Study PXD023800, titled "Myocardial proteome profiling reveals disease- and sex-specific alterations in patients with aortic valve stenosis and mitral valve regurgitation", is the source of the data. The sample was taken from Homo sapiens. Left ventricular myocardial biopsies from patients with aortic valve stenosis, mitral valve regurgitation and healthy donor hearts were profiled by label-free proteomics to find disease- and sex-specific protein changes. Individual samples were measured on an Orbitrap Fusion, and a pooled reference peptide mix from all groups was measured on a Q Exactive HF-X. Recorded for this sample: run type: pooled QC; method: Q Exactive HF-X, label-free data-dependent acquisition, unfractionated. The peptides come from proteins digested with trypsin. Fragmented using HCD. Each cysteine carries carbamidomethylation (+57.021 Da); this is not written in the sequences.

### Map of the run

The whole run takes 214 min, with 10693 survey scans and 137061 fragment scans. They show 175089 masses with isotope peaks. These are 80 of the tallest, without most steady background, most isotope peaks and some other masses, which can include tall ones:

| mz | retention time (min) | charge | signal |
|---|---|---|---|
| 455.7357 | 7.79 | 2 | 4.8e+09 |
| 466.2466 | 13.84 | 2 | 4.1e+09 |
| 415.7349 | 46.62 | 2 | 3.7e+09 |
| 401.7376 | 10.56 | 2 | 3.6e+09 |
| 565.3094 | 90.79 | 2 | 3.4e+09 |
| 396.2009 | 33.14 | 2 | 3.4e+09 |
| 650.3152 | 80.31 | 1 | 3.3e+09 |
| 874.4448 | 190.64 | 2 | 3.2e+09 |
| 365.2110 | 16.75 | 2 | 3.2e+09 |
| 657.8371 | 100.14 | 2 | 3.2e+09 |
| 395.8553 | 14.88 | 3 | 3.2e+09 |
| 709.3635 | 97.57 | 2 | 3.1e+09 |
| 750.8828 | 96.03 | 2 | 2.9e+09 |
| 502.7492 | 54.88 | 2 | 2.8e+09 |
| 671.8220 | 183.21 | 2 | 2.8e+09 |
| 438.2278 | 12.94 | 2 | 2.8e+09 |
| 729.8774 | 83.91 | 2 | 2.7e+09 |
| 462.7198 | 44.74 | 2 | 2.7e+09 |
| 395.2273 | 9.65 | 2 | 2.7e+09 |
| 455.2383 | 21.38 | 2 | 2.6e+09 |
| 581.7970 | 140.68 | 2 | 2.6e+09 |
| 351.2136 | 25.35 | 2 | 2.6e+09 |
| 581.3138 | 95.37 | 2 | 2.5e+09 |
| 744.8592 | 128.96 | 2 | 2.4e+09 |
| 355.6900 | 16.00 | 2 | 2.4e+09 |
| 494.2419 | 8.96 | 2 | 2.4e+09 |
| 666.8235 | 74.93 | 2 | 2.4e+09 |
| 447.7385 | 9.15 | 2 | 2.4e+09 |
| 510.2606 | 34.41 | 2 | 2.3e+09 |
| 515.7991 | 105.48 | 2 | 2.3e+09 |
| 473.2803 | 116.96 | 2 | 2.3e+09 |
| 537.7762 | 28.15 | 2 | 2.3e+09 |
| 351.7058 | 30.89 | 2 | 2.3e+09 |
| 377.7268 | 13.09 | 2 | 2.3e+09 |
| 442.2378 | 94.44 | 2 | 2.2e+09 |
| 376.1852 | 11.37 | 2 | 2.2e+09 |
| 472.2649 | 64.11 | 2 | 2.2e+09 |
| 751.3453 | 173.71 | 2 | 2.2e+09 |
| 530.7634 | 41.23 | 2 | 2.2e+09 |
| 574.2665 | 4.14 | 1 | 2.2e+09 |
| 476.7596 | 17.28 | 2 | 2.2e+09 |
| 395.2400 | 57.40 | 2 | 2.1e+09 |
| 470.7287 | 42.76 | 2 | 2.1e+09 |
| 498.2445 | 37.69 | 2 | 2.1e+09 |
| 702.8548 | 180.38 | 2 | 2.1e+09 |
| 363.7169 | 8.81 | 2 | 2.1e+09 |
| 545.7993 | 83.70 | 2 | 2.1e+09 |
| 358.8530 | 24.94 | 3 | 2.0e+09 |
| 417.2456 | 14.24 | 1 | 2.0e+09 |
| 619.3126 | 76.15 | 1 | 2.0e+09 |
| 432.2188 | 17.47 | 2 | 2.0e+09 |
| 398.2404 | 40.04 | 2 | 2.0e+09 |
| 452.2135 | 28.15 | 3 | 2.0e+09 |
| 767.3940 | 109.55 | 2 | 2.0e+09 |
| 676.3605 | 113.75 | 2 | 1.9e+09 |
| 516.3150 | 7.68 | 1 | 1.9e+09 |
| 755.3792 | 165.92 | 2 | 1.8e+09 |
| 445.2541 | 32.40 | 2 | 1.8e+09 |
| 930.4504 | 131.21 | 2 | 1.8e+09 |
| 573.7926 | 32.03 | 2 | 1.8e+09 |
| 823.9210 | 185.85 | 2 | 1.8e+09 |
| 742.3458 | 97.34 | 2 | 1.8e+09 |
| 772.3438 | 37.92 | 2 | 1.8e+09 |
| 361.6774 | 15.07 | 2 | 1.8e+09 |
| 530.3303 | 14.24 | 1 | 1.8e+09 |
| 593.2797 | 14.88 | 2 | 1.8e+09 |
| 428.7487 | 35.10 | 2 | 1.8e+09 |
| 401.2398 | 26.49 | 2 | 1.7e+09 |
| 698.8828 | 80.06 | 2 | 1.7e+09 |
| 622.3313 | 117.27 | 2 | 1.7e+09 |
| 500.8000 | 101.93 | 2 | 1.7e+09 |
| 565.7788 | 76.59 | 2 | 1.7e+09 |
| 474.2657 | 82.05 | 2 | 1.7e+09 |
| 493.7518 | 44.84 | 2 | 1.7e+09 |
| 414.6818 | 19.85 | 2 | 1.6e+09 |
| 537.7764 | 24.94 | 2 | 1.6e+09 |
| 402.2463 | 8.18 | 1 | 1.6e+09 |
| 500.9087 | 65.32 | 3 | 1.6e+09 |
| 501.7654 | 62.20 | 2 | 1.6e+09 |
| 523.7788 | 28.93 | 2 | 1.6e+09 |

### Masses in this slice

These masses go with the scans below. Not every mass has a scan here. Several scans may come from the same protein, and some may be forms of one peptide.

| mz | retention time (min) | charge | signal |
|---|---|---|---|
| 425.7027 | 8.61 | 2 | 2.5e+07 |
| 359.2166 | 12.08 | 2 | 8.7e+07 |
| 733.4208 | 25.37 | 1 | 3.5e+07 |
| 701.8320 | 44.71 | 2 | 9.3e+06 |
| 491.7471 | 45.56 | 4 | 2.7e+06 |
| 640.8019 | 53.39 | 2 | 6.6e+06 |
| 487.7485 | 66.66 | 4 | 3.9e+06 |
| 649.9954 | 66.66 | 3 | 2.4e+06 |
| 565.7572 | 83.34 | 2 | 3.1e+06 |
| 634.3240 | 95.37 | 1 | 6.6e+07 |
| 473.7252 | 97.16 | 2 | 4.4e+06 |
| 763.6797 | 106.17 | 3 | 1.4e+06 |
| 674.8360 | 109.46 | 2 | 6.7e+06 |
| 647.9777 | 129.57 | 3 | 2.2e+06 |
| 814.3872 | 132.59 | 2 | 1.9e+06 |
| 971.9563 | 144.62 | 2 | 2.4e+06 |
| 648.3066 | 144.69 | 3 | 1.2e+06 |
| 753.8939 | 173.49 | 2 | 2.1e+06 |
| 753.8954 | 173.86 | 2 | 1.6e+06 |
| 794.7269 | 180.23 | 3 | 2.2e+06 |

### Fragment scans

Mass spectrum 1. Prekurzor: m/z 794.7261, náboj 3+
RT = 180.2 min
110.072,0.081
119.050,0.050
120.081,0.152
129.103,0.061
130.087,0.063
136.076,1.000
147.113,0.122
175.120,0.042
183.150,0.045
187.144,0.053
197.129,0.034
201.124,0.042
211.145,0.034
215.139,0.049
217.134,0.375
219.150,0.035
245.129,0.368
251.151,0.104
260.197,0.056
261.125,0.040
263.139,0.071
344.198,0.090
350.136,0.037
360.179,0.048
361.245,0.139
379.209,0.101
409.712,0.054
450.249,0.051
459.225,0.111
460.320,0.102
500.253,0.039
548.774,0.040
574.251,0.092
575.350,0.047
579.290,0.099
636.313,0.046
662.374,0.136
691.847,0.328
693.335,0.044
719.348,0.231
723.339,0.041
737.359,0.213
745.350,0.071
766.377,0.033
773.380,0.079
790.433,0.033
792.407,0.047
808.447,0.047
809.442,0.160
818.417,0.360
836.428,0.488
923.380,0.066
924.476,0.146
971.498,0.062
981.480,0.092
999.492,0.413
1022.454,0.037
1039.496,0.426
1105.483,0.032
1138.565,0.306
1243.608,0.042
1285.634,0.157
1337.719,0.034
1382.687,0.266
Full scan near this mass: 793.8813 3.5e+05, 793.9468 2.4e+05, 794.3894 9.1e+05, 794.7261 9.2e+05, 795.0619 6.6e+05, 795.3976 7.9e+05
Leading candidate: LHQAEGTVYPFVDDFSDVTIK selected as M+1
Probability correct: 0.99
Ions assigned:
110.072,0.081 imm. H
119.050,0.050 ?
120.081,0.152 imm. F
129.103,0.061 y1-H2O
130.087,0.063 y1-NH3
136.076,1.000 imm. Y
147.113,0.122 y1
175.120,0.042 ?
183.150,0.045 ?
187.144,0.053 internal-TI-CO
197.129,0.034 internal-TI-H2O
201.124,0.042 internal-TV
211.145,0.034 ?
215.139,0.049 internal-TI
217.134,0.375 internal-PF-CO
219.150,0.035 ?
245.129,0.368 internal-PF
251.151,0.104 b2
260.197,0.056 y2
261.125,0.040 internal-YP
263.139,0.071 internal-VY
344.198,0.090 internal-PFV
350.136,0.037 internal-DFS
360.179,0.048 b7-H2O 2+
361.245,0.139 y3
379.209,0.101 b3
409.712,0.054 b8-H2O 2+
450.249,0.051 b4
459.225,0.111 internal-PFVD
460.320,0.102 ?
500.253,0.039 b9 2+
548.774,0.040 b10 2+
574.251,0.092 internal-PFVDD
575.350,0.047 ?
579.290,0.099 b5
636.313,0.046 b6
662.374,0.136 y6
691.847,0.328 y12 2+
693.335,0.044 ?
719.348,0.231 b7-H2O
723.339,0.041 ?
737.359,0.213 b7
745.350,0.071 ?
766.377,0.033 ?
773.380,0.079 y13 2+
790.433,0.033 ?
792.407,0.047 ?
808.447,0.047 ?
809.442,0.160 y7
818.417,0.360 b8-H2O
836.428,0.488 b8
923.380,0.066 ?
924.476,0.146 y8
971.498,0.062 a9
981.480,0.092 b9-H2O
999.492,0.413 b9
1022.454,0.037 ?
1039.496,0.426 y9
1105.483,0.032 ?
1138.565,0.306 y10
1243.608,0.042 b11
1285.634,0.157 y11
1337.719,0.034 ?
1382.687,0.266 y12

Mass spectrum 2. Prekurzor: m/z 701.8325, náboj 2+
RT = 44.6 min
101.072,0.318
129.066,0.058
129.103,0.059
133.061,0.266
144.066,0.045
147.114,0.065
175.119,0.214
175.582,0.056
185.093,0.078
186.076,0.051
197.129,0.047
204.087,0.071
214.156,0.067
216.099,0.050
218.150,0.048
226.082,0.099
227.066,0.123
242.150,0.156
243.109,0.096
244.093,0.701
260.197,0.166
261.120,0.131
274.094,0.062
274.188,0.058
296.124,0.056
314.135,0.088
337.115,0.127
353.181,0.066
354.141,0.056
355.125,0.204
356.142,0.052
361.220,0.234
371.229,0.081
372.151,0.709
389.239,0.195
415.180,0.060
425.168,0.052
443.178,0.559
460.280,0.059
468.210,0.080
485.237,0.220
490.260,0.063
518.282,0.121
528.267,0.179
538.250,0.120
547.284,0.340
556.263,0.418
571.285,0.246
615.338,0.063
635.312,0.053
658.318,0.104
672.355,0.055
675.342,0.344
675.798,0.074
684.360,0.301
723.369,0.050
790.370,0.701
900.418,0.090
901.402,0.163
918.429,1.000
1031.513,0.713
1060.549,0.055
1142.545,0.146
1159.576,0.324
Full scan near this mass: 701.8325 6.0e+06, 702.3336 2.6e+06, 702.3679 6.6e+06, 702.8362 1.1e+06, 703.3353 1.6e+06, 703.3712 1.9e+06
Leading candidate: DQQLQDQGESVR
Probability correct: 0.99
Ions assigned:
101.072,0.318 imm. Q
129.066,0.058 ?
129.103,0.059 ?
133.061,0.266 ?
144.066,0.045 ?
147.114,0.065 ?
175.119,0.214 y1
175.582,0.056 ?
185.093,0.078 ?
186.076,0.051 ?
197.129,0.047 ?
204.087,0.071 ?
214.156,0.067 internal-QL-CO
216.099,0.050 a2
218.150,0.048 ?
226.082,0.099 b2-H2O
227.066,0.123 b2-NH3
242.150,0.156 internal-QL
243.109,0.096 ?
244.093,0.701 b2
260.197,0.166 ?
261.120,0.131 ?
274.094,0.062 ?
274.188,0.058 y2
296.124,0.056 ?
314.135,0.088 ?
337.115,0.127 ?
353.181,0.066 ?
354.141,0.056 b3-H2O
355.125,0.204 b3-NH3
356.142,0.052 ?
361.220,0.234 y3
371.229,0.081 ?
372.151,0.709 b3
389.239,0.195 ?
415.180,0.060 ?
425.168,0.052 ?
443.178,0.559 ?
460.280,0.059 ?
468.210,0.080 b4-NH3
485.237,0.220 b4
490.260,0.063 y4
518.282,0.121 ?
528.267,0.179 ?
538.250,0.120 ?
547.284,0.340 y5
556.263,0.418 ?
571.285,0.246 y10-H2O 2+
615.338,0.063 ?
635.312,0.053 y11-H2O 2+
658.318,0.104 y6-NH3
672.355,0.055 ?
675.342,0.344 y6
675.798,0.074 ?
684.360,0.301 ?
723.369,0.050 ?
790.370,0.701 y7
900.418,0.090 y8-H2O
901.402,0.163 y8-NH3
918.429,1.000 y8
1031.513,0.713 y9
1060.549,0.055 ?
1142.545,0.146 y10-NH3
1159.576,0.324 y10

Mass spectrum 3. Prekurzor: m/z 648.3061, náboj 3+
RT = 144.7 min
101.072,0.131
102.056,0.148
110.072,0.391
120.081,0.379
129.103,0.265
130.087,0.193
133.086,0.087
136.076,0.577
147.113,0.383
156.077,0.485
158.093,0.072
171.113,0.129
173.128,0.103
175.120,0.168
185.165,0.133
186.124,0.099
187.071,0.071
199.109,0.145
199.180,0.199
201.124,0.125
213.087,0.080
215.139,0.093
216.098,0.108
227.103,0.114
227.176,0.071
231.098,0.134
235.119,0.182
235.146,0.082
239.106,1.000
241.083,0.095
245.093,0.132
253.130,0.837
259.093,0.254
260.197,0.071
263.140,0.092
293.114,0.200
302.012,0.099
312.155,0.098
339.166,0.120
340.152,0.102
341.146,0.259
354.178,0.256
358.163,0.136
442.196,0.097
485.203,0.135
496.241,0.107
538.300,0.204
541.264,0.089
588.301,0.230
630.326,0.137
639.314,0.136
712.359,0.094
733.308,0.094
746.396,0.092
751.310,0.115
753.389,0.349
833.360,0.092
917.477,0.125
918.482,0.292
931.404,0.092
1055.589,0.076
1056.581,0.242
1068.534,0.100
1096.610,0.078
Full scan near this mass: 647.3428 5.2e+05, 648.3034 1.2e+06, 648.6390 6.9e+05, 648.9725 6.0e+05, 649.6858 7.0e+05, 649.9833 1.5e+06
Leading candidate: EEVYETPENVSQAITPH
Probability correct: 0.99
Ions assigned:
101.072,0.131 imm. Q
102.056,0.148 a1
110.072,0.391 imm. H
120.081,0.379 ?
129.103,0.265 ?
130.087,0.193 ?
133.086,0.087 ?
136.076,0.577 imm. Y
147.113,0.383 ?
156.077,0.485 y1
158.093,0.072 ?
171.113,0.129 ?
173.128,0.103 ?
175.120,0.168 ?
185.165,0.133 ?
186.124,0.099 ?
187.071,0.071 ?
199.109,0.145 ?
199.180,0.199 ?
201.124,0.125 ?
213.087,0.080 ?
215.139,0.093 ?
216.098,0.108 ?
227.103,0.114 ?
227.176,0.071 ?
231.098,0.134 a2
235.119,0.182 y2-H2O
235.146,0.082 ?
239.106,1.000 ?
241.083,0.095 b2-H2O
245.093,0.132 ?
253.130,0.837 y2
259.093,0.254 b2
260.197,0.071 ?
263.140,0.092 ?
293.114,0.200 ?
302.012,0.099 ?
312.155,0.098 ?
339.166,0.120 ?
340.152,0.102 b3-H2O
341.146,0.259 internal-PEN
354.178,0.256 y3
358.163,0.136 b3
442.196,0.097 internal-TPEN
485.203,0.135 ?
496.241,0.107 ?
538.300,0.204 y5
541.264,0.089 ?
588.301,0.230 ?
630.326,0.137 ?
639.314,0.136 ?
712.359,0.094 ?
733.308,0.094 b6-H2O
746.396,0.092 ?
751.310,0.115 b6
753.389,0.349 y7
833.360,0.092 ?
917.477,0.125 ?
918.482,0.292 ?
931.404,0.092 ?
1055.589,0.076 ?
1056.581,0.242 ?
1068.534,0.100 ?
1096.610,0.078 ?

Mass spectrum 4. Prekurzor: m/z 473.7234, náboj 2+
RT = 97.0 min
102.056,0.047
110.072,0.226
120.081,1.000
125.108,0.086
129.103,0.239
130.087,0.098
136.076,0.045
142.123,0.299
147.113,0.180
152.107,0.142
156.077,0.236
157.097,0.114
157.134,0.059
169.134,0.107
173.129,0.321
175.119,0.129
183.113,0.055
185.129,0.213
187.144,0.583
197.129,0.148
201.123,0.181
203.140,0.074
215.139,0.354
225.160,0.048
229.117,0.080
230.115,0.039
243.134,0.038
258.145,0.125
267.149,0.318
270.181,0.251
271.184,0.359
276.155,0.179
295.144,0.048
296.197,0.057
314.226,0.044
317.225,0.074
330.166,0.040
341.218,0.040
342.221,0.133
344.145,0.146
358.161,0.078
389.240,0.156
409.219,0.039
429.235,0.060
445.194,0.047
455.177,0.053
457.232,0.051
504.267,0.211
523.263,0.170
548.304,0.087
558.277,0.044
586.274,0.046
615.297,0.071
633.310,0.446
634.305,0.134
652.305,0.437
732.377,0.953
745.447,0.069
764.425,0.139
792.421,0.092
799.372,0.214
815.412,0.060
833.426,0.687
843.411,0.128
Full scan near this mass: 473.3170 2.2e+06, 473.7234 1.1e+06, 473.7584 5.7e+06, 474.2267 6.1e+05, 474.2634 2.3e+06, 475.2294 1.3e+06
Leading candidate: FFENSFR
Probability correct: 0.99
Ions assigned:
102.056,0.047 imm. E
110.072,0.226 ?
120.081,1.000 imm. F
125.108,0.086 ?
129.103,0.239 ?
130.087,0.098 ?
136.076,0.045 ?
142.123,0.299 ?
147.113,0.180 ?
152.107,0.142 ?
156.077,0.236 ?
157.097,0.114 ?
157.134,0.059 ?
169.134,0.107 ?
173.129,0.321 ?
175.119,0.129 y1
183.113,0.055 ?
185.129,0.213 ?
187.144,0.583 ?
197.129,0.148 ?
201.123,0.181 ?
203.140,0.074 ?
215.139,0.354 ?
225.160,0.048 ?
229.117,0.080 ?
230.115,0.039 ?
243.134,0.038 ?
258.145,0.125 ?
267.149,0.318 a2
270.181,0.251 ?
271.184,0.359 ?
276.155,0.179 ?
295.144,0.048 b2
296.197,0.057 ?
314.226,0.044 ?
317.225,0.074 ?
330.166,0.040 ?
341.218,0.040 ?
342.221,0.133 ?
344.145,0.146 ?
358.161,0.078 ?
389.240,0.156 ?
409.219,0.039 y3
429.235,0.060 ?
445.194,0.047 ?
455.177,0.053 ?
457.232,0.051 ?
504.267,0.211 ?
523.263,0.170 y4
548.304,0.087 ?
558.277,0.044 ?
586.274,0.046 ?
615.297,0.071 ?
633.310,0.446 ?
634.305,0.134 ?
652.305,0.437 y5
732.377,0.953 ?
745.447,0.069 ?
764.425,0.139 ?
792.421,0.092 ?
799.372,0.214 y6
815.412,0.060 ?
833.426,0.687 ?
843.411,0.128 ?
Probably mixed in: LTVEDLEK, 2+, precursor 473.76. Ions: y1 147.113, b2 215.139, y2 276.155, y3 389.240, y4 504.267, b5 558.277, y5 633.310, y6 732.377, y7 833.426

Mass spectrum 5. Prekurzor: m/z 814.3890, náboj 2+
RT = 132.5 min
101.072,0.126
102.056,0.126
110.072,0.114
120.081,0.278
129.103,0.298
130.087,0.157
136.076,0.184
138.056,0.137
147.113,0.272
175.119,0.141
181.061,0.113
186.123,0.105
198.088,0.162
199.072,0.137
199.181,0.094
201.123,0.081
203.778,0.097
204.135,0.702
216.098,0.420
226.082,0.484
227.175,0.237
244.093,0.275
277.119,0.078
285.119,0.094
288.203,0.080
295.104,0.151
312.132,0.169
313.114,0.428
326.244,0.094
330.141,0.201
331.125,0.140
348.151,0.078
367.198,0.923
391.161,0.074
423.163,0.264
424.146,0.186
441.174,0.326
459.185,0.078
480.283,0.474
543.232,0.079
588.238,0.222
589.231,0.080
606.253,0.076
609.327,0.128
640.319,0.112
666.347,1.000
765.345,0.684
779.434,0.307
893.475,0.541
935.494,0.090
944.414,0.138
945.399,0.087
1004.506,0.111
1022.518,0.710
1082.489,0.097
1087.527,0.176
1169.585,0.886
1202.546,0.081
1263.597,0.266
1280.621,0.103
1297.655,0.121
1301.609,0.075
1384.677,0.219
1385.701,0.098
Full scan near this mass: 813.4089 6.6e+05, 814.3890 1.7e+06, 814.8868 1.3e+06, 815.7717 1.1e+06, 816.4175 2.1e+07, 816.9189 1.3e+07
Leading candidate: ENSQFENIGEIYGK
Probability correct: 0.90
Ions assigned:
101.072,0.126 imm. Q
102.056,0.126 a1
110.072,0.114 ?
120.081,0.278 imm. F
129.103,0.298 y1-H2O
130.087,0.157 y1-NH3
136.076,0.184 imm. Y
138.056,0.137 ?
147.113,0.272 y1
175.119,0.141 ?
181.061,0.113 ?
186.123,0.105 y2-H2O
198.088,0.162 ?
199.072,0.137 ?
199.181,0.094 ?
201.123,0.081 ?
203.778,0.097 ?
204.135,0.702 y2
216.098,0.420 a2
226.082,0.484 b2-H2O
227.175,0.237 ?
244.093,0.275 b2
277.119,0.078 internal-FE
285.119,0.094 ?
288.203,0.080 ?
295.104,0.151 ?
312.132,0.169 internal-NSQ-H2O
313.114,0.428 b3-H2O
326.244,0.094 ?
330.141,0.201 internal-NSQ
331.125,0.140 b3
348.151,0.078 ?
367.198,0.923 y3
391.161,0.074 internal-FEN
423.163,0.264 ?
424.146,0.186 ?
441.174,0.326 b4-H2O
459.185,0.078 b4
480.283,0.474 y4
543.232,0.079 ?
588.238,0.222 b5-H2O
589.231,0.080 b5-NH3
606.253,0.076 b5
609.327,0.128 y5
640.319,0.112 y11-H2O 2+
666.347,1.000 y6
765.345,0.684 ?
779.434,0.307 y7
893.475,0.541 y8
935.494,0.090 ?
944.414,0.138 b8-H2O
945.399,0.087 b8-NH3
1004.506,0.111 y9-H2O
1022.518,0.710 y9
1082.489,0.097 ?
1087.527,0.176 ?
1169.585,0.886 y10
1202.546,0.081 ?
1263.597,0.266 ?
1280.621,0.103 y11-NH3
1297.655,0.121 y11
1301.609,0.075 ?
1384.677,0.219 y12
1385.701,0.098 ?

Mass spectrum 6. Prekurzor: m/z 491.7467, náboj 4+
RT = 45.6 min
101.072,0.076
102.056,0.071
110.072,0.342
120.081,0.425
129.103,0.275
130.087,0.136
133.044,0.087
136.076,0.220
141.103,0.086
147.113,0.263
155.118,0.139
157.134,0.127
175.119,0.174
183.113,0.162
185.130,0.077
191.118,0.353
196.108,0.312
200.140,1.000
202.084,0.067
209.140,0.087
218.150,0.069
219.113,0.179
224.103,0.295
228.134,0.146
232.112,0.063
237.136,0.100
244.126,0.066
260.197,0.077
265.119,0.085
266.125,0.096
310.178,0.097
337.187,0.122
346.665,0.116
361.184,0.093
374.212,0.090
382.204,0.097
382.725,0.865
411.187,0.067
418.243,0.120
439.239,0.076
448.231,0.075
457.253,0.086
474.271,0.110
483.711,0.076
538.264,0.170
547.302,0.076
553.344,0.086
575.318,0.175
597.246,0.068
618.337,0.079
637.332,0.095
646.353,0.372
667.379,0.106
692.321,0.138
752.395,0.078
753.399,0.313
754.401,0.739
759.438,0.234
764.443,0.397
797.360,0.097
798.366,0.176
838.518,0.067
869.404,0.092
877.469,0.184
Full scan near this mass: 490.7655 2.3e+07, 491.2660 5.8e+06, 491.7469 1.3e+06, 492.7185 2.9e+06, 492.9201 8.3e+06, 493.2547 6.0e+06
Leading candidate: GAHPSM[+15.9949]SQEGQTNLHLLK
Probability correct: 0.90
Ions assigned:
101.072,0.076 a2
102.056,0.071 imm. E
110.072,0.342 imm. H
120.081,0.425 ?
129.103,0.275 y1-H2O
130.087,0.136 y1-NH3
133.044,0.087 ?
136.076,0.220 ?
141.103,0.086 ?
147.113,0.263 y1
155.118,0.139 ?
157.134,0.127 ?
175.119,0.174 ?
183.113,0.162 ?
185.130,0.077 ?
191.118,0.353 ?
196.108,0.312 ?
200.140,1.000 ?
202.084,0.067 ?
209.140,0.087 ?
218.150,0.069 ?
219.113,0.179 ?
224.103,0.295 ?
228.134,0.146 ?
232.112,0.063 ?
237.136,0.100 ?
244.126,0.066 ?
260.197,0.077 y2
265.119,0.085 ?
266.125,0.096 b3
310.178,0.097 ?
337.187,0.122 ?
346.665,0.116 ?
361.184,0.093 ?
374.212,0.090 ?
382.204,0.097 ?
382.725,0.865 ?
411.187,0.067 ?
418.243,0.120 ?
439.239,0.076 ?
448.231,0.075 ?
457.253,0.086 ?
474.271,0.110 ?
483.711,0.076 ?
538.264,0.170 ?
547.302,0.076 ?
553.344,0.086 ?
575.318,0.175 ?
597.246,0.068 b6
618.337,0.079 ?
637.332,0.095 ?
646.353,0.372 ?
667.379,0.106 ?
692.321,0.138 ?
752.395,0.078 ?
753.399,0.313 ?
754.401,0.739 ?
759.438,0.234 ?
764.443,0.397 ?
797.360,0.097 ?
798.366,0.176 ?
838.518,0.067 y7
869.404,0.092 ?
877.469,0.184 ?

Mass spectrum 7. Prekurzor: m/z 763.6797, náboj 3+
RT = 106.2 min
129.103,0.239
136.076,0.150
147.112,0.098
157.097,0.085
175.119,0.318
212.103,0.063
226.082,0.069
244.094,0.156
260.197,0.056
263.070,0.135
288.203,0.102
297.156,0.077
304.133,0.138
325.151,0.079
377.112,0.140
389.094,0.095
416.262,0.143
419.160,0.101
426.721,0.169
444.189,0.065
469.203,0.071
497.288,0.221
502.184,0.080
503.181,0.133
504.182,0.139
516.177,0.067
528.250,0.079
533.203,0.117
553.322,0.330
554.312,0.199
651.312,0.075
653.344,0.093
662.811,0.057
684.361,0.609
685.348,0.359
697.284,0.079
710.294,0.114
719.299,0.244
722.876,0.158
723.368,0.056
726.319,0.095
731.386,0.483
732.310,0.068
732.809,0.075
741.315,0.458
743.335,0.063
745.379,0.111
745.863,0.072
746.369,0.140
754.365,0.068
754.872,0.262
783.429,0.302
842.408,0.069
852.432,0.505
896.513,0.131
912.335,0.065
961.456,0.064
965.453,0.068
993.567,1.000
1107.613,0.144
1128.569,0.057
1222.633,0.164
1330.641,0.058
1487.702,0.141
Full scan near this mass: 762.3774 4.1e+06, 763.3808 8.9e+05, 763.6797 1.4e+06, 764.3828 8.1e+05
Leading candidate: ENVQECAQSDYLPNIHSER
Probability correct: 0.90
Ions assigned:
129.103,0.239 ?
136.076,0.150 imm. Y
147.112,0.098 ?
157.097,0.085 ?
175.119,0.318 y1
212.103,0.063 ?
226.082,0.069 b2-H2O
244.094,0.156 b2
260.197,0.056 ?
263.070,0.135 ?
288.203,0.102 ?
297.156,0.077 ?
304.133,0.138 ?
325.151,0.079 b3-H2O
377.112,0.140 ?
389.094,0.095 ?
416.262,0.143 ?
419.160,0.101 ?
426.721,0.169 y7 2+
444.189,0.065 ?
469.203,0.071 ?
497.288,0.221 ?
502.184,0.080 ?
503.181,0.133 ?
504.182,0.139 ?
516.177,0.067 ?
528.250,0.079 y4
533.203,0.117 ?
553.322,0.330 ?
554.312,0.199 ?
651.312,0.075 ?
653.344,0.093 ?
662.811,0.057 ?
684.361,0.609 ?
685.348,0.359 ?
697.284,0.079 ?
710.294,0.114 ?
719.299,0.244 ?
722.876,0.158 ?
723.368,0.056 ?
726.319,0.095 ?
731.386,0.483 ?
732.310,0.068 ?
732.809,0.075 ?
741.315,0.458 ?
743.335,0.063 ?
745.379,0.111 ?
745.863,0.072 ?
746.369,0.140 ?
754.365,0.068 ?
754.872,0.262 ?
783.429,0.302 ?
842.408,0.069 ?
852.432,0.505 y7
896.513,0.131 ?
912.335,0.065 ?
961.456,0.064 ?
965.453,0.068 ?
993.567,1.000 ?
1107.613,0.144 ?
1128.569,0.057 y9
1222.633,0.164 ?
1330.641,0.058 y11
1487.702,0.141 ?

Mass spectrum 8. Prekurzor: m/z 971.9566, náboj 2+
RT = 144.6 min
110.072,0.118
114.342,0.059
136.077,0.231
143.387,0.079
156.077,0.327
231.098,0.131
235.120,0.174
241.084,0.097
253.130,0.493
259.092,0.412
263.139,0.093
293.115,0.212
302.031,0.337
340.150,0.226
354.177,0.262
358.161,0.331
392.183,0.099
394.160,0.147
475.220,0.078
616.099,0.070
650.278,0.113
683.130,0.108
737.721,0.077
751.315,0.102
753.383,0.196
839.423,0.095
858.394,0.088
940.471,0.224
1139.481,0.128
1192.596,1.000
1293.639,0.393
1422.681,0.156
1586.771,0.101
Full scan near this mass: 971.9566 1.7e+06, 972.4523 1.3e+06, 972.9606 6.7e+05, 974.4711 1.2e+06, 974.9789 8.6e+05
Same neutral mass as scan 3, at another charge and at about the same time. Shared peaks include scan 3's b2, b3, b6, y1, y2, y3 and y7.
Leading candidate: EEVYETPENVSQAITPH
Probability correct: 0.99
Ions assigned:
110.072,0.118 imm. H
114.342,0.059 ?
136.077,0.231 imm. Y
143.387,0.079 ?
156.077,0.327 y1
231.098,0.131 a2
235.120,0.174 y2-H2O
241.084,0.097 b2-H2O
253.130,0.493 y2
259.092,0.412 b2
263.139,0.093 internal-VY
293.115,0.212 internal-YE
302.031,0.337 ?
340.150,0.226 b3-H2O
354.177,0.262 y3
358.161,0.331 b3
392.183,0.099 internal-EVY
394.160,0.147 internal-YET
475.220,0.078 ?
616.099,0.070 ?
650.278,0.113 ?
683.130,0.108 ?
737.721,0.077 ?
751.315,0.102 b6
753.383,0.196 y7
839.423,0.095 ?
858.394,0.088 ?
940.471,0.224 ?
1139.481,0.128 ?
1192.596,1.000 y11
1293.639,0.393 y12
1422.681,0.156 y13
1586.771,0.101 ?

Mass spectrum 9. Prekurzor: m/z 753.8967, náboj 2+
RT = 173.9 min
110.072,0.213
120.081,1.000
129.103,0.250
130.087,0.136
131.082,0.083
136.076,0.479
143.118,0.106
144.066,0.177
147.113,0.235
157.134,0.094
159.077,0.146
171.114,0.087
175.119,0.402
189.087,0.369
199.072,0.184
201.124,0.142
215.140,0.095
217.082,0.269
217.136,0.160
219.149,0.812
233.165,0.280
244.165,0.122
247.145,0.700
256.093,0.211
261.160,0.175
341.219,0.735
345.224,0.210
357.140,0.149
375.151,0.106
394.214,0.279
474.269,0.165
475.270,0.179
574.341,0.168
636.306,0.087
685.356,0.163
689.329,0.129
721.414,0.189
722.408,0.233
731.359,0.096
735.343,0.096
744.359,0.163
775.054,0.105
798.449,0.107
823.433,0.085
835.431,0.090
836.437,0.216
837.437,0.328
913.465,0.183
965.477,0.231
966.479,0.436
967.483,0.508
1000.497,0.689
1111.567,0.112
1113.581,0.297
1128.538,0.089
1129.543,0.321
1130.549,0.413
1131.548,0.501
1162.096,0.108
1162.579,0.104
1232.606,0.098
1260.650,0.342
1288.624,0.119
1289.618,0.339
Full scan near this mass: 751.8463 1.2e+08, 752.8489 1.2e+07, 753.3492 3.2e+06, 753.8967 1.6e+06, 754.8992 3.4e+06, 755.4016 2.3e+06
Leading candidate: FVFLSDITNEPPK
Probability correct: 0.99
Ions assigned:
110.072,0.213 ?
120.081,1.000 imm. F
129.103,0.250 y1-H2O
130.087,0.136 y1-NH3
131.082,0.083 ?
136.076,0.479 ?
143.118,0.106 ?
144.066,0.177 ?
147.113,0.235 y1
157.134,0.094 ?
159.077,0.146 ?
171.114,0.087 ?
175.119,0.402 ?
189.087,0.369 ?
199.072,0.184 ?
201.124,0.142 ?
215.140,0.095 ?
217.082,0.269 ?
217.136,0.160 ?
219.149,0.812 a2
233.165,0.280 ?
244.165,0.122 y2
247.145,0.700 b2
256.093,0.211 ?
261.160,0.175 ?
341.219,0.735 y3
345.224,0.210 ?
357.140,0.149 ?
375.151,0.106 ?
394.214,0.279 b3
474.269,0.165 ?
475.270,0.179 ?
574.341,0.168 ?
636.306,0.087 ?
685.356,0.163 y6
689.329,0.129 ?
721.414,0.189 ?
722.408,0.233 ?
731.359,0.096 ?
735.343,0.096 ?
744.359,0.163 ?
775.054,0.105 ?
798.449,0.107 ?
823.433,0.085 ?
835.431,0.090 ?
836.437,0.216 ?
837.437,0.328 ?
913.465,0.183 y8
965.477,0.231 ?
966.479,0.436 ?
967.483,0.508 ?
1000.497,0.689 y9
1111.567,0.112 ?
1113.581,0.297 y10
1128.538,0.089 ?
1129.543,0.321 ?
1130.549,0.413 ?
1131.548,0.501 ?
1162.096,0.108 ?
1162.579,0.104 ?
1232.606,0.098 ?
1260.650,0.342 y11
1288.624,0.119 ?
1289.618,0.339 ?

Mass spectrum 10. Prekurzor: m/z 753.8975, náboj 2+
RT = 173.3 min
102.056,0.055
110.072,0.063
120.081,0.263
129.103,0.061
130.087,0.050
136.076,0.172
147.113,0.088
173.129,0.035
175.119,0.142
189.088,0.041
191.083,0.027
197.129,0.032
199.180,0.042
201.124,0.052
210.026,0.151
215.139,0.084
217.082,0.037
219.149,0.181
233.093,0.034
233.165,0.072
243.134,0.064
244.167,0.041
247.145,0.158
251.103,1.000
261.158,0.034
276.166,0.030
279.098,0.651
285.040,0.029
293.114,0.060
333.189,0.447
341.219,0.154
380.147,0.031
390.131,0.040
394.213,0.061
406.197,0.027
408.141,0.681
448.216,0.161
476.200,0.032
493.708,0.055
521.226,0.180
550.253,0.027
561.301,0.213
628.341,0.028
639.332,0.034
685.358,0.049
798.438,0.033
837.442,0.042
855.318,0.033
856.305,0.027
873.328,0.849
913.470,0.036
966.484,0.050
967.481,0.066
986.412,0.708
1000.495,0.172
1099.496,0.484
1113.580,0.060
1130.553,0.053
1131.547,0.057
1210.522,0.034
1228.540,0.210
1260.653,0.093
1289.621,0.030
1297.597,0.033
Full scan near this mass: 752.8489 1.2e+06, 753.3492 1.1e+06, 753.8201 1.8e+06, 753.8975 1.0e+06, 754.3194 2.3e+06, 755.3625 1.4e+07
The same precursor as scan 9. Shared peaks include scan 9's y1, y2, y3, y6, y8, y9, y10 and y11.
Leading candidate: FVFLSDITNEPPK
Probability correct: 0.99
Ions assigned:
102.056,0.055 imm. E
110.072,0.063 ?
120.081,0.263 imm. F
129.103,0.061 y1-H2O
130.087,0.050 y1-NH3
136.076,0.172 ?
147.113,0.088 y1
173.129,0.035 ?
175.119,0.142 ?
189.088,0.041 ?
191.083,0.027 ?
197.129,0.032 ?
199.180,0.042 ?
201.124,0.052 ?
210.026,0.151 ?
215.139,0.084 ?
217.082,0.037 ?
219.149,0.181 a2
233.093,0.034 ?
233.165,0.072 ?
243.134,0.064 ?
244.167,0.041 y2
247.145,0.158 b2
251.103,1.000 ?
261.158,0.034 ?
276.166,0.030 ?
279.098,0.651 ?
285.040,0.029 ?
293.114,0.060 ?
333.189,0.447 ?
341.219,0.154 y3
380.147,0.031 ?
390.131,0.040 ?
394.213,0.061 b3
406.197,0.027 ?
408.141,0.681 ?
448.216,0.161 ?
476.200,0.032 ?
493.708,0.055 ?
521.226,0.180 ?
550.253,0.027 ?
561.301,0.213 ?
628.341,0.028 ?
639.332,0.034 ?
685.358,0.049 y6
798.438,0.033 y7
837.442,0.042 ?
855.318,0.033 ?
856.305,0.027 ?
873.328,0.849 ?
913.470,0.036 y8
966.484,0.050 ?
967.481,0.066 ?
986.412,0.708 ?
1000.495,0.172 y9
1099.496,0.484 ?
1113.580,0.060 y10
1130.553,0.053 ?
1131.547,0.057 ?
1210.522,0.034 ?
1228.540,0.210 ?
1260.653,0.093 y11
1289.621,0.030 ?
1297.597,0.033 ?

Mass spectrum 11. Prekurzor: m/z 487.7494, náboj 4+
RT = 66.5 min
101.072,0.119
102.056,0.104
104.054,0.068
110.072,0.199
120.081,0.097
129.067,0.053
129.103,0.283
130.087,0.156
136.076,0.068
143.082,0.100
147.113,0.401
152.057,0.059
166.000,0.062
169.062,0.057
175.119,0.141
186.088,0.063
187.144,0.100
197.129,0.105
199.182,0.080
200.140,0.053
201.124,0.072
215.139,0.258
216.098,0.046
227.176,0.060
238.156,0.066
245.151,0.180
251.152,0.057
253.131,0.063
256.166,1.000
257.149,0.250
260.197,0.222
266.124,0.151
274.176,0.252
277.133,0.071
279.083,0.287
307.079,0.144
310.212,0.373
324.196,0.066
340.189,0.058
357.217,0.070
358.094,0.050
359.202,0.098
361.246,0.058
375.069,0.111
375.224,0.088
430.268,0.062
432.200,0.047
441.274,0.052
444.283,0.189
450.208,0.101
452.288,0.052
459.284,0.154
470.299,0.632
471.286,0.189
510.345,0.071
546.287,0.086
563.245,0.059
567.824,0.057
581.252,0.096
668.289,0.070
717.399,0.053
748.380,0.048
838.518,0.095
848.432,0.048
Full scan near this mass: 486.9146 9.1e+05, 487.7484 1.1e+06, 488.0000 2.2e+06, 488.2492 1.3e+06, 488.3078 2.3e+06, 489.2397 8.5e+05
Against scan 6, the neutral mass is about 15.99 Da lighter. Shared peaks include that scan's b3, y1, y2 and y7. Shifted by that mass: that scan's b6 to 581.252.
Leading candidate: GAHPSMSQEGQTNLHLLK
Probability correct: 0.99
Ions assigned:
101.072,0.119 a2
102.056,0.104 imm. E
104.054,0.068 imm. M
110.072,0.199 imm. H
120.081,0.097 ?
129.067,0.053 b2
129.103,0.283 y1-H2O
130.087,0.156 y1-NH3
136.076,0.068 ?
143.082,0.100 ?
147.113,0.401 y1
152.057,0.059 ?
166.000,0.062 ?
169.062,0.057 ?
175.119,0.141 ?
186.088,0.063 ?
187.144,0.100 y3 2+
197.129,0.105 ?
199.182,0.080 ?
200.140,0.053 ?
201.124,0.072 ?
215.139,0.258 ?
216.098,0.046 ?
227.176,0.060 ?
238.156,0.066 ?
245.151,0.180 ?
251.152,0.057 ?
253.131,0.063 ?
256.166,1.000 ?
257.149,0.250 ?
260.197,0.222 y2
266.124,0.151 b3
274.176,0.252 ?
277.133,0.071 ?
279.083,0.287 ?
307.079,0.144 ?
310.212,0.373 ?
324.196,0.066 ?
340.189,0.058 ?
357.217,0.070 ?
358.094,0.050 ?
359.202,0.098 ?
361.246,0.058 ?
375.069,0.111 ?
375.224,0.088 ?
430.268,0.062 ?
432.200,0.047 b5-H2O
441.274,0.052 ?
444.283,0.189 ?
450.208,0.101 b5
452.288,0.052 ?
459.284,0.154 ?
470.299,0.632 ?
471.286,0.189 ?
510.345,0.071 y4
546.287,0.086 ?
563.245,0.059 b6-H2O
567.824,0.057 y10-H2O 2+
581.252,0.096 b6
668.289,0.070 b7
717.399,0.053 ?
748.380,0.048 ?
838.518,0.095 y7
848.432,0.048 ?

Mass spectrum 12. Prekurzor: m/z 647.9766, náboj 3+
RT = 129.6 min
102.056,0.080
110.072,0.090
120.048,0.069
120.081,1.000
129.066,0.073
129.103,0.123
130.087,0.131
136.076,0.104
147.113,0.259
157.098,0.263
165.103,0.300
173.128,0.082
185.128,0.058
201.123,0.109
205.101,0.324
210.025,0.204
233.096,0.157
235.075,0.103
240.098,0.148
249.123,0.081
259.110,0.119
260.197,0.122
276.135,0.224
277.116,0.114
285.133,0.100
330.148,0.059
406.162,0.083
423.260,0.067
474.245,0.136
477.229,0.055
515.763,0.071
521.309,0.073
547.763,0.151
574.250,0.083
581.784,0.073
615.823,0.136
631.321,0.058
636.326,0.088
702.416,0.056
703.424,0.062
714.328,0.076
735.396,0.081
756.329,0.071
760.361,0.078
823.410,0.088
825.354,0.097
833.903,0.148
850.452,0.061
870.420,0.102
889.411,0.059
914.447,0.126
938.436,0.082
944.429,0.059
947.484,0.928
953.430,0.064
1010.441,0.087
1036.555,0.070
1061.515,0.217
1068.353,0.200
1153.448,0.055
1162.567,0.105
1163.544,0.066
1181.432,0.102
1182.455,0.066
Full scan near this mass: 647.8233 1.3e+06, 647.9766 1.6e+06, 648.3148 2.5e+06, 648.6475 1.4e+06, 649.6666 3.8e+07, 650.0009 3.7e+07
Leading candidate: FQFEEVNCSHQLYIK
Probability correct: 0.99
Ions assigned:
102.056,0.080 imm. E
110.072,0.090 imm. H
120.048,0.069 ?
120.081,1.000 imm. F
129.066,0.073 ?
129.103,0.123 y1-H2O
130.087,0.131 y1-NH3
136.076,0.104 imm. Y
147.113,0.259 y1
157.098,0.263 ?
165.103,0.300 ?
173.128,0.082 ?
185.128,0.058 ?
201.123,0.109 ?
205.101,0.324 ?
210.025,0.204 ?
233.096,0.157 ?
235.075,0.103 ?
240.098,0.148 ?
249.123,0.081 ?
259.110,0.119 b2-NH3
260.197,0.122 y2
276.135,0.224 b2
277.116,0.114 ?
285.133,0.100 ?
330.148,0.059 ?
406.162,0.083 internal-FEE
423.260,0.067 y3
474.245,0.136 ?
477.229,0.055 ?
515.763,0.071 y8-H2O 2+
521.309,0.073 ?
547.763,0.151 ?
574.250,0.083 ?
581.784,0.073 y9 2+
615.823,0.136 ?
631.321,0.058 y10 2+
636.326,0.088 ?
702.416,0.056 ?
703.424,0.062 ?
714.328,0.076 ?
735.396,0.081 ?
756.329,0.071 ?
760.361,0.078 y12 2+
823.410,0.088 ?
825.354,0.097 ?
833.903,0.148 y13 2+
850.452,0.061 ?
870.420,0.102 ?
889.411,0.059 b14-H2O 2+
914.447,0.126 ?
938.436,0.082 ?
944.429,0.059 ?
947.484,0.928 ?
953.430,0.064 ?
1010.441,0.087 ?
1036.555,0.070 ?
1061.515,0.217 ?
1068.353,0.200 ?
1153.448,0.055 ?
1162.567,0.105 y9
1163.544,0.066 ?
1181.432,0.102 ?
1182.455,0.066 ?

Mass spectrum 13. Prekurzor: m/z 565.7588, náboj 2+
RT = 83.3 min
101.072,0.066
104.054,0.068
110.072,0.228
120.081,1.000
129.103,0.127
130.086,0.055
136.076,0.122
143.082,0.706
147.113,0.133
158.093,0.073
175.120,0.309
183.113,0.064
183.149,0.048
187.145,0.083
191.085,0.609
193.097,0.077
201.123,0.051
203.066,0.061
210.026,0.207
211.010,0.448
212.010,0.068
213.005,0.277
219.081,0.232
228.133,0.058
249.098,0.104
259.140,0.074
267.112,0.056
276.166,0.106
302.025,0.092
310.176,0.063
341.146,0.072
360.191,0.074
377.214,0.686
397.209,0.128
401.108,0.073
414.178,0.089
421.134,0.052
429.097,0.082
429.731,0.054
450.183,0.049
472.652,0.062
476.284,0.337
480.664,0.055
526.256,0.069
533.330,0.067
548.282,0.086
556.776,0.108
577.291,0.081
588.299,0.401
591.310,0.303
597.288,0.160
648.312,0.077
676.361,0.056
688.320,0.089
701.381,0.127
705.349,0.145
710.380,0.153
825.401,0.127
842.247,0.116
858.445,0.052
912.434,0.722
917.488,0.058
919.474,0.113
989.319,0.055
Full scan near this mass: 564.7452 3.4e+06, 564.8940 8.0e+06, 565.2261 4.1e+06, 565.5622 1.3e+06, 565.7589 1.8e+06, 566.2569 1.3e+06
Leading candidate: SMSDLAESYK
Probability correct: 0.99
Ions assigned:
101.072,0.066 ?
104.054,0.068 imm. M
110.072,0.228 ?
120.081,1.000 ?
129.103,0.127 y1-H2O
130.086,0.055 y1-NH3
136.076,0.122 imm. Y
143.082,0.706 ?
147.113,0.133 y1
158.093,0.073 ?
175.120,0.309 ?
183.113,0.064 ?
183.149,0.048 ?
187.145,0.083 ?
191.085,0.609 a2
193.097,0.077 ?
201.123,0.051 ?
203.066,0.061 ?
210.026,0.207 ?
211.010,0.448 ?
212.010,0.068 ?
213.005,0.277 ?
219.081,0.232 b2
228.133,0.058 ?
249.098,0.104 ?
259.140,0.074 ?
267.112,0.056 ?
276.166,0.106 ?
302.025,0.092 ?
310.176,0.063 y2
341.146,0.072 ?
360.191,0.074 ?
377.214,0.686 ?
397.209,0.128 y3
401.108,0.073 ?
414.178,0.089 ?
421.134,0.052 b4
429.097,0.082 ?
429.731,0.054 ?
450.183,0.049 ?
472.652,0.062 ?
476.284,0.337 ?
480.664,0.055 ?
526.256,0.069 y4
533.330,0.067 ?
548.282,0.086 ?
556.776,0.108 ?
577.291,0.081 ?
588.299,0.401 ?
591.310,0.303 ?
597.288,0.160 y5
648.312,0.077 ?
676.361,0.056 ?
688.320,0.089 ?
701.381,0.127 ?
705.349,0.145 ?
710.380,0.153 y6
825.401,0.127 y7
842.247,0.116 ?
858.445,0.052 ?
912.434,0.722 y8
917.488,0.058 ?
919.474,0.113 ?
989.319,0.055 ?

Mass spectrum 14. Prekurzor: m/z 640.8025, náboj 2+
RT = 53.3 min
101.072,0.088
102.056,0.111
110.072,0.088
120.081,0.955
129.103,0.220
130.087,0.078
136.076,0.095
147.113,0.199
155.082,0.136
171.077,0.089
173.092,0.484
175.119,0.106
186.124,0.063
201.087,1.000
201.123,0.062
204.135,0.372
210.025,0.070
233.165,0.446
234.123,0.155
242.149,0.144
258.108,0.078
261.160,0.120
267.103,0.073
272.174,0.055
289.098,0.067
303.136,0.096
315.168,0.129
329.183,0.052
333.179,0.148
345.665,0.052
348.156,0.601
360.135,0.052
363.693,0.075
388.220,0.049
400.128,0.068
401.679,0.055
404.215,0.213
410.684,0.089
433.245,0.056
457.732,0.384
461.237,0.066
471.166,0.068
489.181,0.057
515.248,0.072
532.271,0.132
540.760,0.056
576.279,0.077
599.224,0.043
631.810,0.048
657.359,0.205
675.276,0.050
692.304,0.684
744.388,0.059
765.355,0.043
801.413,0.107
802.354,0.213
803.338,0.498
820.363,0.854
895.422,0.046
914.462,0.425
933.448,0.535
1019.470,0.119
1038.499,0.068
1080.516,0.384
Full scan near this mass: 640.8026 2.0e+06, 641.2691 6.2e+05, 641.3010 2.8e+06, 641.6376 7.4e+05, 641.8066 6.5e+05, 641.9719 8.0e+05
Leading candidate: AEFIQCQAEGK
Probability correct: 0.99
Ions assigned:
101.072,0.088 imm. Q
102.056,0.111 imm. E
110.072,0.088 ?
120.081,0.955 imm. F
129.103,0.220 y1-H2O
130.087,0.078 y1-NH3
136.076,0.095 ?
147.113,0.199 y1
155.082,0.136 ?
171.077,0.089 ?
173.092,0.484 a2
175.119,0.106 ?
186.124,0.063 y2-H2O
201.087,1.000 b2
201.123,0.062 ?
204.135,0.372 y2
210.025,0.070 ?
233.165,0.446 internal-FI-CO
234.123,0.155 ?
242.149,0.144 internal-IQ
258.108,0.078 internal-AEG
261.160,0.120 internal-FI
267.103,0.073 ?
272.174,0.055 ?
289.098,0.067 internal-QC
303.136,0.096 ?
315.168,0.129 y3-H2O
329.183,0.052 ?
333.179,0.148 y3
345.665,0.052 ?
348.156,0.601 b3
360.135,0.052 internal-CQA
363.693,0.075 ?
388.220,0.049 ?
400.128,0.068 ?
401.679,0.055 y7-H2O 2+
404.215,0.213 y4
410.684,0.089 y7 2+
433.245,0.056 a4
457.732,0.384 ?
461.237,0.066 b4
471.166,0.068 ?
489.181,0.057 internal-CQAE
515.248,0.072 y5-NH3
532.271,0.132 y5
540.760,0.056 y9 2+
576.279,0.077 ?
599.224,0.043 ?
631.810,0.048 ?
657.359,0.205 ?
675.276,0.050 y6-NH3
692.304,0.684 y6
744.388,0.059 ?
765.355,0.043 ?
801.413,0.107 ?
802.354,0.213 y7-H2O
803.338,0.498 y7-NH3
820.363,0.854 y7
895.422,0.046 ?
914.462,0.425 ?
933.448,0.535 y8
1019.470,0.119 ?
1038.499,0.068 ?
1080.516,0.384 y9

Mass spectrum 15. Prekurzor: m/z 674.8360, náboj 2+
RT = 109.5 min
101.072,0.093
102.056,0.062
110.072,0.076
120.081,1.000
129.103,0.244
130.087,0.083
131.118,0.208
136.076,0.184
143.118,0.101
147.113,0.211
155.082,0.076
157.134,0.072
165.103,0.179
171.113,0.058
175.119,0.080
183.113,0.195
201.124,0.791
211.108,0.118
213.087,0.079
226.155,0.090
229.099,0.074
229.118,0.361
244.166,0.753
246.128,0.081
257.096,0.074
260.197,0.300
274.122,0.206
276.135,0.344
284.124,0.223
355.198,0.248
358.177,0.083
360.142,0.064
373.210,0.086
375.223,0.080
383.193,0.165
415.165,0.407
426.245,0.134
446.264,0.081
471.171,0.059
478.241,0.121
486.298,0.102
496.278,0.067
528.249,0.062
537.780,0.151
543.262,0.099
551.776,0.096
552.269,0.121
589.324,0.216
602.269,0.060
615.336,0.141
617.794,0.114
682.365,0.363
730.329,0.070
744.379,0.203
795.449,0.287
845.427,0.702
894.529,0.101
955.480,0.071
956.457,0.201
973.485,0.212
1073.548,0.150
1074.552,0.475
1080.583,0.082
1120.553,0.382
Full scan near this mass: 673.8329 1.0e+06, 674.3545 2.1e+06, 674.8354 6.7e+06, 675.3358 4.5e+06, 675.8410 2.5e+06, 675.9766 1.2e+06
Leading candidate: EVFQTEELEPK
Probability correct: 0.99
Ions assigned:
101.072,0.093 imm. Q
102.056,0.062 a1
110.072,0.076 ?
120.081,1.000 imm. F
129.103,0.244 y1-H2O
130.087,0.083 y1-NH3
131.118,0.208 ?
136.076,0.184 ?
143.118,0.101 ?
147.113,0.211 y1
155.082,0.076 ?
157.134,0.072 ?
165.103,0.179 ?
171.113,0.058 ?
175.119,0.080 ?
183.113,0.195 ?
201.124,0.791 a2
211.108,0.118 b2-H2O
213.087,0.079 ?
226.155,0.090 y2-H2O
229.099,0.074 ?
229.118,0.361 b2
244.166,0.753 y2
246.128,0.081 ?
257.096,0.074 ?
260.197,0.300 ?
274.122,0.206 ?
276.135,0.344 internal-FQ
284.124,0.223 ?
355.198,0.248 y3-H2O
358.177,0.083 b3-H2O
360.142,0.064 internal-TEE
373.210,0.086 y3
375.223,0.080 ?
383.193,0.165 ?
415.165,0.407 ?
426.245,0.134 ?
446.264,0.081 ?
471.171,0.059 ?
478.241,0.121 y8-H2O 2+
486.298,0.102 y4
496.278,0.067 ?
528.249,0.062 ?
537.780,0.151 ?
543.262,0.099 ?
551.776,0.096 y9-H2O 2+
552.269,0.121 y9-NH3 2+
589.324,0.216 ?
602.269,0.060 ?
615.336,0.141 y5
617.794,0.114 ?
682.365,0.363 ?
730.329,0.070 ?
744.379,0.203 y6
795.449,0.287 ?
845.427,0.702 y7
894.529,0.101 ?
955.480,0.071 y8-H2O
956.457,0.201 y8-NH3
973.485,0.212 y8
1073.548,0.150 ?
1074.552,0.475 ?
1080.583,0.082 ?
1120.553,0.382 y9

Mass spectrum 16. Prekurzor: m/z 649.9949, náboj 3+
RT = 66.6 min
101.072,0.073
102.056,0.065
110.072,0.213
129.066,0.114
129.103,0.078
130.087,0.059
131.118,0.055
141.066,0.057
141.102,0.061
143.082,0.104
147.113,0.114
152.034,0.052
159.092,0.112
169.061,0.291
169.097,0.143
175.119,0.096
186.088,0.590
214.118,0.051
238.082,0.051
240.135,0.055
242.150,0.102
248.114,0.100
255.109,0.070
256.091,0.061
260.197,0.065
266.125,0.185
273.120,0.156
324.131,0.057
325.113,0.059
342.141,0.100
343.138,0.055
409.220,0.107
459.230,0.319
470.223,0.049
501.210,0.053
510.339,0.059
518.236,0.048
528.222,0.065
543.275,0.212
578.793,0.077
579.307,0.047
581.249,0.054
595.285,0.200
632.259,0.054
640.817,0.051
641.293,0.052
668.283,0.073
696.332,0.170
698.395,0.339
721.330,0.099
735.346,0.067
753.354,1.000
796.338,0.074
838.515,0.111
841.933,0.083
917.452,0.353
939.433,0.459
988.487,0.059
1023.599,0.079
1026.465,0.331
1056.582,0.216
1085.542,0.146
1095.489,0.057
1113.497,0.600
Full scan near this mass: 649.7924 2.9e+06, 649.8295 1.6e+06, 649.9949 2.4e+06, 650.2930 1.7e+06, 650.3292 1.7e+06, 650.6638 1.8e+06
The same neutral mass as scan 11, at another charge and at about the same time. Shared peaks include that scan's b2, b3, b6, b7, y1, y2, y4 and y7.
Leading candidate: GAHPSMSQEGQTNLHLLK
Probability correct: 0.99
Ions assigned:
101.072,0.073 a2
102.056,0.065 imm. E
110.072,0.213 imm. H
129.066,0.114 b2
129.103,0.078 y1-H2O
130.087,0.059 y1-NH3
131.118,0.055 ?
141.066,0.057 ?
141.102,0.061 ?
143.082,0.104 ?
147.113,0.114 y1
152.034,0.052 ?
159.092,0.112 ?
169.061,0.291 ?
169.097,0.143 ?
175.119,0.096 ?
186.088,0.590 ?
214.118,0.051 ?
238.082,0.051 ?
240.135,0.055 ?
242.150,0.102 ?
248.114,0.100 b3-H2O
255.109,0.070 ?
256.091,0.061 ?
260.197,0.065 y2
266.125,0.185 b3
273.120,0.156 ?
324.131,0.057 ?
325.113,0.059 ?
342.141,0.100 ?
343.138,0.055 ?
409.220,0.107 ?
459.230,0.319 ?
470.223,0.049 ?
501.210,0.053 ?
510.339,0.059 y4
518.236,0.048 ?
528.222,0.065 ?
543.275,0.212 ?
578.793,0.077 ?
579.307,0.047 ?
581.249,0.054 b6
595.285,0.200 ?
632.259,0.054 ?
640.817,0.051 ?
641.293,0.052 ?
668.283,0.073 b7
696.332,0.170 ?
698.395,0.339 ?
721.330,0.099 ?
735.346,0.067 ?
753.354,1.000 ?
796.338,0.074 b8
838.515,0.111 y7
841.933,0.083 y15 2+
917.452,0.353 ?
939.433,0.459 ?
988.487,0.059 ?
1023.599,0.079 y9
1026.465,0.331 ?
1056.582,0.216 ?
1085.542,0.146 ?
1095.489,0.057 ?
1113.497,0.600 ?
Probably mixed in: GQSSWGTGESFR, 2+, precursor 649.79. Ions: y1 175.119, b2 186.088, b3 273.120, y3 409.220, y5 595.285, y6 696.332, y7 753.354, y8 939.433, y9 1026.465, y10 1113.497

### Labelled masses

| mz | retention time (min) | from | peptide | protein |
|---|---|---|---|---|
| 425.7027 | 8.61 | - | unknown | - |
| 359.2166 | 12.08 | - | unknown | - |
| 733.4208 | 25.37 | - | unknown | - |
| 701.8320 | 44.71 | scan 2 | DQQLQDQGESVR | TTN |
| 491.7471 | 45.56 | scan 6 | GAHPSM[+15.9949]SQEGQTNLHLLK | TTN |
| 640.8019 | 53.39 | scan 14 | AEFIQCQAEGK | TTN |
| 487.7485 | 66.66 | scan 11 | GAHPSMSQEGQTNLHLLK | TTN |
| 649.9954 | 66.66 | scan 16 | GAHPSMSQEGQTNLHLLK | TTN |
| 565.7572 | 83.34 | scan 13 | SMSDLAESYK | TTN |
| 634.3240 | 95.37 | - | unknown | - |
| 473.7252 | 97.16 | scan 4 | FFENSFR | TTN |
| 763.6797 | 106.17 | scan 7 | ENVQECAQSDYLPNIHSER | TTN |
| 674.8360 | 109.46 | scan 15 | EVFQTEELEPK | TTN |
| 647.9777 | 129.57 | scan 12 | FQFEEVNCSHQLYIK | TTN |
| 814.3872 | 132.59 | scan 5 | ENSQFENIGEIYGK | TTN |
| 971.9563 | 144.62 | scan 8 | EEVYETPENVSQAITPH | TTN |
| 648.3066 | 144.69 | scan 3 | EEVYETPENVSQAITPH | TTN |
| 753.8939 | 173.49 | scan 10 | FVFLSDITNEPPK | TTN |
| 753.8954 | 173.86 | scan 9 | FVFLSDITNEPPK | TTN |
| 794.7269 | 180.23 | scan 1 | LHQAEGTVYPFVDDFSDVTIK selected as M+1 | TTN |

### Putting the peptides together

- Scans 1, 2, 3, 4, 5, 6, 7, 8, 9, 10, 11, 12, 13, 14, 15 and 16: 12 peptides of Isoform 6 of Titin (TTN, Q8WZ42-6). These scans cover residues 3752-3761, 3862-3878, 3930-3936, 4068-4085, 4122-4132, 4147-4159, 4205-4219, 4255-4268, 4272-4283, 4352-4362, 4372-4392 and 4408-4426 of its 5604 residues.